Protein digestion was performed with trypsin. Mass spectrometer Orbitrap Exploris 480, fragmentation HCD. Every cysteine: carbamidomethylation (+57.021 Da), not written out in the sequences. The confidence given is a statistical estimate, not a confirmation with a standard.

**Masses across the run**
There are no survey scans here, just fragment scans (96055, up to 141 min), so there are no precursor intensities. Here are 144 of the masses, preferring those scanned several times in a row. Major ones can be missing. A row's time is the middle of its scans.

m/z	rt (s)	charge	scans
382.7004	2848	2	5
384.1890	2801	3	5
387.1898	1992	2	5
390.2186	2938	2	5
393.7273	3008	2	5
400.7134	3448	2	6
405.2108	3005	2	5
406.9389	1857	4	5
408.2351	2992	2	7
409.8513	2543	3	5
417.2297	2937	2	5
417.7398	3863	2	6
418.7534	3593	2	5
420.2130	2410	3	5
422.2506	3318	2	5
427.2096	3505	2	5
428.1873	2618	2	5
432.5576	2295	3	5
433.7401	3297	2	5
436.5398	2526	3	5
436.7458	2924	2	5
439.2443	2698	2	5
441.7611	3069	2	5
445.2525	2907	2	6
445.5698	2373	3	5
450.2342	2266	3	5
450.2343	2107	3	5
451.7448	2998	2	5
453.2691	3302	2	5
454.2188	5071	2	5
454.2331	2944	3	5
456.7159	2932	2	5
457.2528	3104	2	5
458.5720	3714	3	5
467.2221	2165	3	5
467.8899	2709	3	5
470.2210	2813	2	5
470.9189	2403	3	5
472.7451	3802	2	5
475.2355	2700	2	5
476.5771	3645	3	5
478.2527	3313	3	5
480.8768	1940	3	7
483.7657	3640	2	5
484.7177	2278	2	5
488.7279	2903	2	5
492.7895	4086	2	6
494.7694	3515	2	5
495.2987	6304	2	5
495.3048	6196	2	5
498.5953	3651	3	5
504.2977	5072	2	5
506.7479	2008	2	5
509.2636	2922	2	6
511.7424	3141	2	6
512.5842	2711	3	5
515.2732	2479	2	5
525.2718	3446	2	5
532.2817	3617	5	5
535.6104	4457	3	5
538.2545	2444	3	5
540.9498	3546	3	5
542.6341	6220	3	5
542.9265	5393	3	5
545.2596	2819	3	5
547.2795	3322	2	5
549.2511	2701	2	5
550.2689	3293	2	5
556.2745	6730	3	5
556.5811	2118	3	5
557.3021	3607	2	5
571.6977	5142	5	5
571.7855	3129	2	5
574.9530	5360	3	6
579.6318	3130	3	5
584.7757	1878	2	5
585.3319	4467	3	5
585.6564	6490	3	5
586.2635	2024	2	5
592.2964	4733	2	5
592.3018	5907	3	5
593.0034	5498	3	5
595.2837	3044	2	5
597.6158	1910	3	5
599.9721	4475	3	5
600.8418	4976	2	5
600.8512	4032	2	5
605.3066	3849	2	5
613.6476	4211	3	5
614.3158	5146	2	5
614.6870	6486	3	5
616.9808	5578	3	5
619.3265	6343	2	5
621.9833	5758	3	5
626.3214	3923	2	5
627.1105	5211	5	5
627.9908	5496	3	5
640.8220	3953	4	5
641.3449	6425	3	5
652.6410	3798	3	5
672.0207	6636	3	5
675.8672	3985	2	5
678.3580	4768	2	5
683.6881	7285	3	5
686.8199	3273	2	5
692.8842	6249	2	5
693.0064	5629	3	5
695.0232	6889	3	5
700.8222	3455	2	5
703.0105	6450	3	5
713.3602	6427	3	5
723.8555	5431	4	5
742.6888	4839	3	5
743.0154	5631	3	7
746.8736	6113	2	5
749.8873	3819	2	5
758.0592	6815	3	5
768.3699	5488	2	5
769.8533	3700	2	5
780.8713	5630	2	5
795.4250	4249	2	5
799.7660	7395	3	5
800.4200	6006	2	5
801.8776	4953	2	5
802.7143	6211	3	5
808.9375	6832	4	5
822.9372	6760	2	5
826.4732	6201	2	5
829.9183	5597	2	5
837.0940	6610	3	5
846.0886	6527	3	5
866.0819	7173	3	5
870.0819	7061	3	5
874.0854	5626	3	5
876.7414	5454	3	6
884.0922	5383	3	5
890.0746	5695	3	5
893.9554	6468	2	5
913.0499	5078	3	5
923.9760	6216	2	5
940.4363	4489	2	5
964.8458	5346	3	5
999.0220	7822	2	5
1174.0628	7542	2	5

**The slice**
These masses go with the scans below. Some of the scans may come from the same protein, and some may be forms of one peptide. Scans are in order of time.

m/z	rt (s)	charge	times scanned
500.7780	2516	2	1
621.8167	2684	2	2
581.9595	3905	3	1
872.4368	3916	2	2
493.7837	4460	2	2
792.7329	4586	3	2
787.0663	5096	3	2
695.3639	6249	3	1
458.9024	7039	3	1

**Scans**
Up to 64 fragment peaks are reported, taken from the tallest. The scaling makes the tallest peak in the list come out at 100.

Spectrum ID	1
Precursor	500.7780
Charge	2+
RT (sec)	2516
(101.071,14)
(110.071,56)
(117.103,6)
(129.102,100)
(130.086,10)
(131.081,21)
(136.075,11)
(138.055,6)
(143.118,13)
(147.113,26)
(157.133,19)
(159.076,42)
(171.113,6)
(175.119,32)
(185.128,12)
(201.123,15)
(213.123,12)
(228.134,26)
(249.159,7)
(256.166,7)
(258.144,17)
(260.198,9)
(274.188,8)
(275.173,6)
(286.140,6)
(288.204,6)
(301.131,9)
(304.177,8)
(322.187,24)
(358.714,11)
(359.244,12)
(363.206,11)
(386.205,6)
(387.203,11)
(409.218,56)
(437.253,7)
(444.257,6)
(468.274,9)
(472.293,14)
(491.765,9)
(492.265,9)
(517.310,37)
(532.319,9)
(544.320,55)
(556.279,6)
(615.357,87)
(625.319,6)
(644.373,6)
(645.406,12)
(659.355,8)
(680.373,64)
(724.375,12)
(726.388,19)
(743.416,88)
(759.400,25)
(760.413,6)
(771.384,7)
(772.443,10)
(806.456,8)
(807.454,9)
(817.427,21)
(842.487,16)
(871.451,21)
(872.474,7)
Match: SAVQAGQALR
How sure: 99%
Protein: DUF2497 domain-containing protein (RL2034, Q1MHN7, Rhizobium johnstonii)
Explained peaks:
m/z 175.12: y1
m/z 288.20: y2
m/z 359.24: y3
m/z 544.32: y5
m/z 615.36: y6
m/z 743.42: y7
m/z 842.49: y8
m/z 159.08: b2
m/z 258.14: b3
m/z 386.21: b4
m/z 726.39: y7-NH3
m/z 131.08: a2
m/z 492.27: parent-NH3^2
m/z 101.07: imm. Q

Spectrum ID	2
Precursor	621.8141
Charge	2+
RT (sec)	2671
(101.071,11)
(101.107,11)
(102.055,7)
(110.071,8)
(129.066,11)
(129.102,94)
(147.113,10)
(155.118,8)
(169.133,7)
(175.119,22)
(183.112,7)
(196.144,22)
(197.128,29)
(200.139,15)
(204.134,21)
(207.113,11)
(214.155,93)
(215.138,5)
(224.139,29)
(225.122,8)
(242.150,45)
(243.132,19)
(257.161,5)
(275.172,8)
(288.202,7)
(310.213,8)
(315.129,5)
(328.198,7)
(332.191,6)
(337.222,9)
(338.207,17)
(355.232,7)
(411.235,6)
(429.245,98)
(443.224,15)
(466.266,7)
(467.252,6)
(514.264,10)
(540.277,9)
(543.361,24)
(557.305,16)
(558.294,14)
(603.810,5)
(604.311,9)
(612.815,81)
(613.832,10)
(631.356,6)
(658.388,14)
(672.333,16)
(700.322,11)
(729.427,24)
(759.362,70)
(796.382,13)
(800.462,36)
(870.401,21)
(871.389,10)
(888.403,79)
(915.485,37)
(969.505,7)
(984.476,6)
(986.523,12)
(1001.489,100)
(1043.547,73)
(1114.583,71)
Match: QIIESNEPGAGK
How sure: 90%
Protein: DUF2497 domain-containing protein (RL2034, Q1MHN7, Rhizobium johnstonii)
Explained peaks:
m/z 147.11: y1
m/z 204.13: y2
m/z 275.17: y3
m/z 332.19: y4
m/z 429.25: y5
m/z 672.33: y7
m/z 759.36: y8
m/z 888.40: y9
m/z 1001.49: y10
m/z 1114.58: y11
m/z 242.15: b2
m/z 355.23: b3
m/z 129.10: y1-H2O
m/z 540.28: y6-H2O
m/z 870.40: y9-H2O
m/z 224.14: b2-H2O
m/z 225.12: b2-NH3
m/z 337.22: b3-H2O
m/z 338.21: b3-NH3
m/z 466.27: b4-H2O
m/z 467.25: b4-NH3
m/z 796.38: b7-H2O
m/z 101.07: a1
m/z 214.16: a2
m/z 612.82: parent-H2O^2
m/z 129.07: internal-GA
m/z 215.14: internal-IE-CO
m/z 243.13: internal-IE
m/z 101.11: imm. K
m/z 102.06: imm. E
Looks chimeric with: KAGADAADAVVVR (2+), giving y1 175.12, b2 200.14, b3 257.16, b4 328.20, b5 443.22, b6 514.26, y5 543.36, y6 658.39, b8 700.32, y7 729.43, y8 800.46, y9 915.49, b11 969.51, y10 986.52, y11 1043.55

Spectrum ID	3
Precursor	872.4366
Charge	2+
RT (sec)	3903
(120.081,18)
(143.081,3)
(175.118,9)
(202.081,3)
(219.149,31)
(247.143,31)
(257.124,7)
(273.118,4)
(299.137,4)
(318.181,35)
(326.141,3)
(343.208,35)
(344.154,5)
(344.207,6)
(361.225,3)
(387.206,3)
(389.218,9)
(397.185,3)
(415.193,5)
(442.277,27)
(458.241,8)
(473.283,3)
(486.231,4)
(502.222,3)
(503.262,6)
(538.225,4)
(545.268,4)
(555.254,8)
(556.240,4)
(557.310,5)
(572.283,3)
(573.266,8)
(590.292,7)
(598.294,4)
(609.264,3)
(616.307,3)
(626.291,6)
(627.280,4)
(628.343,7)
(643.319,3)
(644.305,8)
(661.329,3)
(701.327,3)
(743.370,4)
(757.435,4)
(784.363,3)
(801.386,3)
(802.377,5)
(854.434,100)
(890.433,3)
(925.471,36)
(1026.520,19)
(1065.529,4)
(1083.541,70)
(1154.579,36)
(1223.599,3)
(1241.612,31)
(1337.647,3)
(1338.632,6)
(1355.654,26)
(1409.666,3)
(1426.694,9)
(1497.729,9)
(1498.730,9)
Match: FVAANSAGTAPEADVPAR
How sure: 99%
Protein: DUF2497 domain-containing protein (RL2034, Q1MHN7, Rhizobium johnstonii)
Explained peaks:
m/z 175.12: y1
m/z 343.21: y3
m/z 442.28: y4
m/z 628.34: y6
m/z 854.43: y8
m/z 925.47: y9
m/z 1026.52: y10
m/z 1083.54: y11
m/z 1154.58: y12
m/z 1241.61: y13
m/z 1355.65: y14
m/z 1426.69: y15
m/z 1497.73: y16
m/z 247.14: b2
m/z 318.18: b3
m/z 389.22: b4
m/z 503.26: b5
m/z 590.29: b6
m/z 661.33: b7
m/z 890.43: b10
m/z 1065.53: y11-H2O
m/z 1223.60: y13-H2O
m/z 1337.65: y14-H2O
m/z 1338.63: y14-NH3
m/z 1409.67: y15-NH3
m/z 486.23: b5-NH3
m/z 572.28: b6-H2O
m/z 573.27: b6-NH3
m/z 643.32: b7-H2O
m/z 644.31: b7-NH3
m/z 701.33: b8-NH3
m/z 801.39: b9-H2O
m/z 802.38: b9-NH3
m/z 219.15: a2
m/z 361.23: a4
m/z 143.08: internal-AA
m/z 202.08: internal-NS
m/z 257.12: internal-AAN
m/z 273.12: internal-ANS
m/z 344.15: internal-AANS
m/z 120.08: imm. F
m/z 1498.73: y16 M+1

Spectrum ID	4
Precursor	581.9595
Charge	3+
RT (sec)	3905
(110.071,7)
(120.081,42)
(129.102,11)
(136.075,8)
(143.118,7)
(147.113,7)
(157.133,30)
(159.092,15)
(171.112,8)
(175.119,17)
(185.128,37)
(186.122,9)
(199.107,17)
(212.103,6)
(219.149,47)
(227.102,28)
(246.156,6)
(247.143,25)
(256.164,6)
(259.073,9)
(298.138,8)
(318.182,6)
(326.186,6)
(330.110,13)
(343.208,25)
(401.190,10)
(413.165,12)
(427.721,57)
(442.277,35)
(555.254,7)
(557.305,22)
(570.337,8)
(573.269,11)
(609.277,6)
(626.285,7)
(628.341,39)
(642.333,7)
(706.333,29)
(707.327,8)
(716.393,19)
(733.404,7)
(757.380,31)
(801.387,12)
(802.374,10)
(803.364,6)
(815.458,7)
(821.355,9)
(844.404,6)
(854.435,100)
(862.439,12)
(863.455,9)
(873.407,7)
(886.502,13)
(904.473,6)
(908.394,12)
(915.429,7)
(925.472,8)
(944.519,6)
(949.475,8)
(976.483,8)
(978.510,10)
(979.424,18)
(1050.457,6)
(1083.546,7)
Same neutral mass as scan 3, in a different charge state and at about the same time. Recurring here: that scan's b3, y1, y3, y4, y6, y8, y9 and y11.
Match: FVAANSAGTAPEADVPAR
How sure: 99%
Protein: DUF2497 domain-containing protein (RL2034, Q1MHN7, Rhizobium johnstonii)
Explained peaks:
m/z 175.12: y1
m/z 246.16: y2
m/z 343.21: y3
m/z 442.28: y4
m/z 557.31: y5
m/z 628.34: y6
m/z 757.38: y7
m/z 854.44: y8
m/z 427.72: y8^2
m/z 925.47: y9
m/z 1083.55: y11
m/z 247.14: b2
m/z 318.18: b3
m/z 326.19: y3-NH3
m/z 573.27: b6-NH3
m/z 801.39: b9-H2O
m/z 802.37: b9-NH3
m/z 873.41: b10-NH3
m/z 219.15: a2
m/z 143.12: internal-VA-CO
m/z 171.11: internal-VA
m/z 199.11: internal-PE-CO
m/z 227.10: internal-PE
m/z 298.14: internal-APE
m/z 413.17: internal-PEAD
m/z 120.08: imm. F
Looks chimeric with: LAASDPTM[+15.9949]WR (2+), giving b2 185.13, b3 256.16, y4 609.28, y5 706.33, b8 803.36, y6 821.36, y7 908.39, y8 979.42

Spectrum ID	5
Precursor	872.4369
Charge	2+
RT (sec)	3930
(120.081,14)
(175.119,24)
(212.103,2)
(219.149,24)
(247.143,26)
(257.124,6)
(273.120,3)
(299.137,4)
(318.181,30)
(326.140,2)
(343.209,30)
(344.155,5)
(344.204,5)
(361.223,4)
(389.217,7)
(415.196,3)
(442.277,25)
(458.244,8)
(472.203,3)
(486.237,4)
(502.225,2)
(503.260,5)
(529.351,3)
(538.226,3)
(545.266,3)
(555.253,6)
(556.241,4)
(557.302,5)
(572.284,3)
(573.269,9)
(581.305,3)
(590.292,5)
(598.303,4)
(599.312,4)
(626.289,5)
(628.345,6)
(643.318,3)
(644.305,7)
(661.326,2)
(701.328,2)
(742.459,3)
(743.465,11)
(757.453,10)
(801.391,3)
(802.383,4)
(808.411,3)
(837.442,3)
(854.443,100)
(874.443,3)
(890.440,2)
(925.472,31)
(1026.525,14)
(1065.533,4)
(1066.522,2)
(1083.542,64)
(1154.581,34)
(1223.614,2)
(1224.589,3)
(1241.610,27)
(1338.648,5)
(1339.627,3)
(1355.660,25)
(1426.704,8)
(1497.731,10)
The same precursor as scan 3 and at about the same time. The peaks in common include that scan's y9, y10, y11, y12, y13, y14, y15 and y16.
Match: FVAANSAGTAPEADVPAR
How sure: 99%
Protein: DUF2497 domain-containing protein (RL2034, Q1MHN7, Rhizobium johnstonii)
Explained peaks:
m/z 175.12: y1
m/z 343.21: y3
m/z 442.28: y4
m/z 557.30: y5
m/z 628.35: y6
m/z 854.44: y8
m/z 925.47: y9
m/z 1026.53: y10
m/z 1083.54: y11
m/z 1154.58: y12
m/z 1241.61: y13
m/z 1355.66: y14
m/z 1426.70: y15
m/z 1497.73: y16
m/z 247.14: b2
m/z 318.18: b3
m/z 389.22: b4
m/z 503.26: b5
m/z 590.29: b6
m/z 661.33: b7
m/z 890.44: b10
m/z 1065.53: y11-H2O
m/z 1066.52: y11-NH3
m/z 1223.61: y13-H2O
m/z 1224.59: y13-NH3
m/z 486.24: b5-NH3
m/z 572.28: b6-H2O
m/z 573.27: b6-NH3
m/z 643.32: b7-H2O
m/z 644.31: b7-NH3
m/z 701.33: b8-NH3
m/z 801.39: b9-H2O
m/z 802.38: b9-NH3
m/z 219.15: a2
m/z 361.22: a4
m/z 257.12: internal-AAN
m/z 273.12: internal-ANS
m/z 344.16: internal-AANS
m/z 120.08: imm. F

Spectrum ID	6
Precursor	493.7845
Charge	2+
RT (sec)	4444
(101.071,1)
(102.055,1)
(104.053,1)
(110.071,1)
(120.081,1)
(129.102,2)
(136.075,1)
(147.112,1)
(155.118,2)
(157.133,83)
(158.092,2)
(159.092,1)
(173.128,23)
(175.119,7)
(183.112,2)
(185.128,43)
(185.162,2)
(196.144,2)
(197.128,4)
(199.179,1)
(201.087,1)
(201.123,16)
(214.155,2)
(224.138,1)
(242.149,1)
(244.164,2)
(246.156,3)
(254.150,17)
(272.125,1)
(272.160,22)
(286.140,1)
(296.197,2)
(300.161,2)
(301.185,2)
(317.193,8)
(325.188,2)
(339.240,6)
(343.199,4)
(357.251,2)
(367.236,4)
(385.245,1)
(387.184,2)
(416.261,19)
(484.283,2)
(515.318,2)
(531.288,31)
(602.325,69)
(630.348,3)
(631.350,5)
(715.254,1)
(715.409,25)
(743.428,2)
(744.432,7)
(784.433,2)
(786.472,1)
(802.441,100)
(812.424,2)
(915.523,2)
Match: ALSLADVAAR
How sure: 99%
Protein: DUF2497 domain-containing protein (RL2034, Q1MHN7, Rhizobium johnstonii)
Explained peaks:
m/z 175.12: y1
m/z 246.16: y2
m/z 317.19: y3
m/z 416.26: y4
m/z 531.29: y5
m/z 602.33: y6
m/z 715.41: y7
m/z 802.44: y8
m/z 915.52: y9
m/z 185.13: b2
m/z 272.16: b3
m/z 385.25: b4
m/z 158.09: y1-NH3
m/z 784.43: y8-H2O
m/z 254.15: b3-H2O
m/z 367.24: b4-H2O
m/z 157.13: a2
m/z 244.16: a3
m/z 357.25: a4
m/z 173.13: internal-LS-CO
m/z 183.11: internal-LS-H2O
m/z 201.12: internal-LS
m/z 286.14: internal-ADV
m/z 387.18: internal-SLAD
Looks chimeric with: QLLDTLGPK (2+), giving y1 147.11, b2 242.15, y3 301.19, y5 515.32, y6 630.35, y7 743.43

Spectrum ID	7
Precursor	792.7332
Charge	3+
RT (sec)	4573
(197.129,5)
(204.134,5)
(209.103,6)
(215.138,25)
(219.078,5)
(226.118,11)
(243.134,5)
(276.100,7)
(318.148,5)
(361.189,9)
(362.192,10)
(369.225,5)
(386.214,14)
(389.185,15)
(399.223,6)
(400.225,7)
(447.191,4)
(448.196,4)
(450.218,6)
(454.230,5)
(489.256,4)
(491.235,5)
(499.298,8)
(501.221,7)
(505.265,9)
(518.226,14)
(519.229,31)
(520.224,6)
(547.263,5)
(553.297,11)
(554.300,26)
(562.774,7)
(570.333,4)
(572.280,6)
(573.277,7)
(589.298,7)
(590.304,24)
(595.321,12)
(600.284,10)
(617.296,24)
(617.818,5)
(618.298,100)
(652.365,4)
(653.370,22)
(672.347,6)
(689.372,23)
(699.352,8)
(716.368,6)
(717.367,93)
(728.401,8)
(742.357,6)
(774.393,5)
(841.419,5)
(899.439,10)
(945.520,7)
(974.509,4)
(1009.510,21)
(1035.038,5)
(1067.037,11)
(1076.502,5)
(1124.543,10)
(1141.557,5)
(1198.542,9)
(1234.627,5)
Match: EIPSGFRQPEPQPAVM[+15.9949]PEPPR picked at isotope +1
How sure: 90%
Protein: DUF2497 domain-containing protein (RL2034, Q1MHN7, Rhizobium johnstonii)
Explained peaks:
m/z 369.23: y3
m/z 595.32: y5
m/z 742.36: y6
m/z 841.42: y7
m/z 1009.51: y9
m/z 505.27: y9^2
m/z 1234.63: y11
m/z 617.82: y11^2
m/z 1067.04: y19^2
m/z 243.13: b2
m/z 1141.56: b10
m/z 945.52: y9-CH4SO
m/z 1035.04: y19-CH4SO^2
m/z 1124.54: b10-NH3
m/z 562.77: b10-NH3^2
m/z 215.14: a2

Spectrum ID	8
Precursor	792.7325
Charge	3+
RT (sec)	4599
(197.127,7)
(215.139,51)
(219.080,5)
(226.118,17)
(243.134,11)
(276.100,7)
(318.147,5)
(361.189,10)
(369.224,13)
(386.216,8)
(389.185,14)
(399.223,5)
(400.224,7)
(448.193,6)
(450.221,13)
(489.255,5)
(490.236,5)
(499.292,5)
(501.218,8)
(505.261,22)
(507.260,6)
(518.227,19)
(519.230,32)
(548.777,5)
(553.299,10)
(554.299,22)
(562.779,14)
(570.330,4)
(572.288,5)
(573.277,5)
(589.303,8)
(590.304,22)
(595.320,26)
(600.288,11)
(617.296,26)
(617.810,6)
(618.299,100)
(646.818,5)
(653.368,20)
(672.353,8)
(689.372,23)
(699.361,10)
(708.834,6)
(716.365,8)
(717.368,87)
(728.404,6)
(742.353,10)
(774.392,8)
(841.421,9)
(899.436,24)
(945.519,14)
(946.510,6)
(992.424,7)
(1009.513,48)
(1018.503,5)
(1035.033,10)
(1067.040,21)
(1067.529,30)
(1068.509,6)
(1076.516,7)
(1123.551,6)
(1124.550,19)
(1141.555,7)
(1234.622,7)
Match: EIPSGFRQPEPQPAVM[+15.9949]PEPPR picked at isotope +1
How sure: 90%
Protein: DUF2497 domain-containing protein (RL2034, Q1MHN7, Rhizobium johnstonii)
Explained peaks:
m/z 369.22: y3
m/z 595.32: y5
m/z 742.35: y6
m/z 841.42: y7
m/z 1009.51: y9
m/z 505.26: y9^2
m/z 1234.62: y11
m/z 617.81: y11^2
m/z 1018.50: y18^2
m/z 1067.04: y19^2
m/z 243.13: b2
m/z 1141.56: b10
m/z 945.52: y9-CH4SO
m/z 1035.03: y19-CH4SO^2
m/z 1124.55: b10-NH3
m/z 562.78: b10-NH3^2
m/z 215.14: a2
m/z 318.15: internal-AVM[+15.9949]
m/z 489.26: internal-GFRQ

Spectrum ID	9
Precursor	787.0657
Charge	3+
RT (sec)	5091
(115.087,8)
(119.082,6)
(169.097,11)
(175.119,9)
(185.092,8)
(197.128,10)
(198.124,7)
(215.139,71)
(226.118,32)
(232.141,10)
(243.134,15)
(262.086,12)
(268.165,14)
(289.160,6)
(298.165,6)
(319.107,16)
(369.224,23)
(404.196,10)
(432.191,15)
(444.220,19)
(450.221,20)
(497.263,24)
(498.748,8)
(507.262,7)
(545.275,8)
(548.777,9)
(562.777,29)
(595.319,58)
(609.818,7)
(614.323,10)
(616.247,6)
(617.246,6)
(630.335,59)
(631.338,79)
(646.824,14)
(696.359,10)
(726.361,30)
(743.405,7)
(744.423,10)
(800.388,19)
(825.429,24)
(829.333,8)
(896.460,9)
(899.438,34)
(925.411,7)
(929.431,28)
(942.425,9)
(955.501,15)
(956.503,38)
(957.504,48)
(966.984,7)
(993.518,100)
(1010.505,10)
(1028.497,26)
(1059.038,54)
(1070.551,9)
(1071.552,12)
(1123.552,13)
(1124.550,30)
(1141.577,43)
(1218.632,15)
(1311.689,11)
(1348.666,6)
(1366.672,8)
Match: EIPSGFRQPEPQPAVMPEPPR
How sure: 99%
Protein: DUF2497 domain-containing protein (RL2034, Q1MHN7, Rhizobium johnstonii)
Explained peaks:
m/z 175.12: y1
m/z 369.22: y3
m/z 595.32: y5
m/z 298.17: y5^2
m/z 726.36: y6
m/z 825.43: y7
m/z 896.46: y8
m/z 993.52: y9
m/z 497.26: y9^2
m/z 1218.63: y11
m/z 609.82: y11^2
m/z 966.98: y17^2
m/z 1010.51: y18^2
m/z 1059.04: y19^2
m/z 243.13: b2
m/z 1366.67: b12
m/z 289.16: y5-H2O^2
m/z 1123.55: b10-H2O
m/z 562.78: b10-NH3^2
m/z 1348.67: b12-H2O
m/z 215.14: a2
m/z 169.10: internal-PA
m/z 185.09: internal-PS
m/z 198.12: internal-QP-CO
m/z 226.12: internal-QP
m/z 268.17: internal-PAV

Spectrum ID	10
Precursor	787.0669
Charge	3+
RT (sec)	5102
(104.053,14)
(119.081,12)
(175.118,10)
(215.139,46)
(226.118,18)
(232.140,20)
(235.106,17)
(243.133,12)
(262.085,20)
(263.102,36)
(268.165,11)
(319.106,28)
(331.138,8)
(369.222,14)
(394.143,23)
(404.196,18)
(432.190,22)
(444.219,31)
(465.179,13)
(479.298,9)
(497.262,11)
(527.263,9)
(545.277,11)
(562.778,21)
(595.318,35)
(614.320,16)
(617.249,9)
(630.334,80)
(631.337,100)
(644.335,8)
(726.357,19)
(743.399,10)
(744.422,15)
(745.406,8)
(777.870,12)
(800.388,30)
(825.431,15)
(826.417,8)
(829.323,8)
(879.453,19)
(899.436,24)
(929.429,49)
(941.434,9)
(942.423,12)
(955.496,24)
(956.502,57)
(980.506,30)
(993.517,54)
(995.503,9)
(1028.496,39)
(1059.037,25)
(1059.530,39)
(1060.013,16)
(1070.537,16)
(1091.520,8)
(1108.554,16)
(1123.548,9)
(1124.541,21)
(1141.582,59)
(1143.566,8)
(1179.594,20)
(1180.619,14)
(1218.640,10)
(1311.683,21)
The same precursor as scan 9 and at about the same time. The peaks in common include that scan's y3, y5, y6, y7, y9, y9^2, y11 and y19^2.
Match: EIPSGFRQPEPQPAVMPEPPR
How sure: 90%
Protein: DUF2497 domain-containing protein (RL2034, Q1MHN7, Rhizobium johnstonii)
Explained peaks:
m/z 175.12: y1
m/z 369.22: y3
m/z 595.32: y5
m/z 726.36: y6
m/z 825.43: y7
m/z 993.52: y9
m/z 497.26: y9^2
m/z 1218.64: y11
m/z 1059.04: y19^2
m/z 243.13: b2
m/z 995.50: b9-NH3
m/z 1123.55: b10-H2O
m/z 1124.54: b10-NH3
m/z 562.78: b10-NH3^2
m/z 215.14: a2
m/z 268.17: internal-PAV
m/z 104.05: imm. M
m/z 1059.53: y19^2 M+1

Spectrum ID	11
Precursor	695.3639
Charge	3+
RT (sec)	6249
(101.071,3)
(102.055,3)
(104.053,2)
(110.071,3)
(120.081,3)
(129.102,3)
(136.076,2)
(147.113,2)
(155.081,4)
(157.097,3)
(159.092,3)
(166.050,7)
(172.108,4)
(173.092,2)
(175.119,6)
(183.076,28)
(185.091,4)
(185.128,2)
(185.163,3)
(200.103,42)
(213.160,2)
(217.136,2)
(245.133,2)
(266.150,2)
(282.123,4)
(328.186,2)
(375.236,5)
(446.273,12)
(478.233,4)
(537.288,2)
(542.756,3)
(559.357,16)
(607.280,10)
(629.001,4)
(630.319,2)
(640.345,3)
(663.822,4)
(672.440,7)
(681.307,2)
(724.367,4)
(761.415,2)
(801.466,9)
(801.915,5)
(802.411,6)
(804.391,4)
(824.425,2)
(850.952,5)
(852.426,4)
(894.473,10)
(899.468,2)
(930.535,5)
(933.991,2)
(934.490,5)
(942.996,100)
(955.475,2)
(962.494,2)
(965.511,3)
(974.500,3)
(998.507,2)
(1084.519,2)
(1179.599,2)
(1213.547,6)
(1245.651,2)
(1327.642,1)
Match: AQPSVAREPSMEEILASIR
How sure: 99%
Protein: DUF2497 domain-containing protein (RL2034, Q1MHN7, Rhizobium johnstonii)
Explained peaks:
m/z 175.12: y1
m/z 375.24: y3
m/z 446.27: y4
m/z 559.36: y5
m/z 672.44: y6
m/z 1245.65: y11
m/z 850.95: y15^2
m/z 894.47: y16^2
m/z 943.00: y17^2
m/z 629.00: y17^3
m/z 200.10: b2
m/z 933.99: y17-H2O^2
m/z 934.49: y17-NH3^2
m/z 998.51: y18-NH3^2
m/z 183.08: b2-NH3
m/z 172.11: a2
m/z 157.10: internal-PS-CO
m/z 185.09: internal-PS
m/z 185.13: internal-LA
m/z 640.35: internal-PSVARE
m/z 101.07: imm. Q
m/z 102.06: imm. E
m/z 104.05: imm. M

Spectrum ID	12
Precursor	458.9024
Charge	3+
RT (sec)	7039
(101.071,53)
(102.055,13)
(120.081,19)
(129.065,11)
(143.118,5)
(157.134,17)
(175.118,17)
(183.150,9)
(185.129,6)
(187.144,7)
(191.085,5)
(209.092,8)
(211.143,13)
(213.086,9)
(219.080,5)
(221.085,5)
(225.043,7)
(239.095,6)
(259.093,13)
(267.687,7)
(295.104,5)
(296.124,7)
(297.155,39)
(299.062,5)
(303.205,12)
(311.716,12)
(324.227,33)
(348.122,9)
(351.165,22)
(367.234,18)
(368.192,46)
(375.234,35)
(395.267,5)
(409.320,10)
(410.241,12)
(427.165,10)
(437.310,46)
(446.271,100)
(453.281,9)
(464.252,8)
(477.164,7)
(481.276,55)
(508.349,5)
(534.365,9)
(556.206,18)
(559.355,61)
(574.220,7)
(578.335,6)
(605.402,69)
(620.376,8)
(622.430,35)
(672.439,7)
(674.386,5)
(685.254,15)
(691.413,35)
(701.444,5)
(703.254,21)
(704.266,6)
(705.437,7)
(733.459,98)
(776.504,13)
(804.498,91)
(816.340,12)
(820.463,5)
Against scan 11, the neutral mass is about 709.38 Da lighter. Shared peaks include that scan's y1, y3, y4, y5 and y6.
Match: EPSMEEILASIR
How sure: 99%
Protein: DUF2497 domain-containing protein (RL2034, Q1MHN7, Rhizobium johnstonii)
Explained peaks:
m/z 175.12: y1
m/z 375.23: y3
m/z 446.27: y4
m/z 559.36: y5
m/z 672.44: y6
m/z 574.22: b5
m/z 703.25: b6
m/z 816.34: b7
m/z 209.09: b2-H2O
m/z 296.12: b3-H2O
m/z 427.17: b4-H2O
m/z 556.21: b5-H2O
m/z 685.25: b6-H2O
m/z 102.06: a1
m/z 348.12: internal-SME
m/z 477.16: internal-SMEE

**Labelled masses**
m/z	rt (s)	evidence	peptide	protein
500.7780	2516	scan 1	SAVQAGQALR	DUF2497 domain-containing protein (Q1MHN7)
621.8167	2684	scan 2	QIIESNEPGAGK	DUF2497 domain-containing protein (Q1MHN7)
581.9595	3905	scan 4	FVAANSAGTAPEADVPAR	DUF2497 domain-containing protein (Q1MHN7)
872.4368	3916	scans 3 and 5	FVAANSAGTAPEADVPAR	DUF2497 domain-containing protein (Q1MHN7)
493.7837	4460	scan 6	ALSLADVAAR	DUF2497 domain-containing protein (Q1MHN7)
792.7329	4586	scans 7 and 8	EIPSGFRQPEPQPAVM[+15.9949]PEPPR picked at isotope +1	DUF2497 domain-containing protein (Q1MHN7)
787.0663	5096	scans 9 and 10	EIPSGFRQPEPQPAVMPEPPR	DUF2497 domain-containing protein (Q1MHN7)
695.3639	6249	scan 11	AQPSVAREPSMEEILASIR	DUF2497 domain-containing protein (Q1MHN7)
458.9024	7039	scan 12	EPSMEEILASIR	DUF2497 domain-containing protein (Q1MHN7)

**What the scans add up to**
- Scans 1, 2, 3, 4, 5, 6, 7, 8, 9, 10, 11 and 12: 7 peptides of DUF2497 domain-containing protein (RL2034, Q1MHN7, Rhizobium johnstonii). These scans cover residues 2-32, 78-105 and 113-143 of its 293 residues.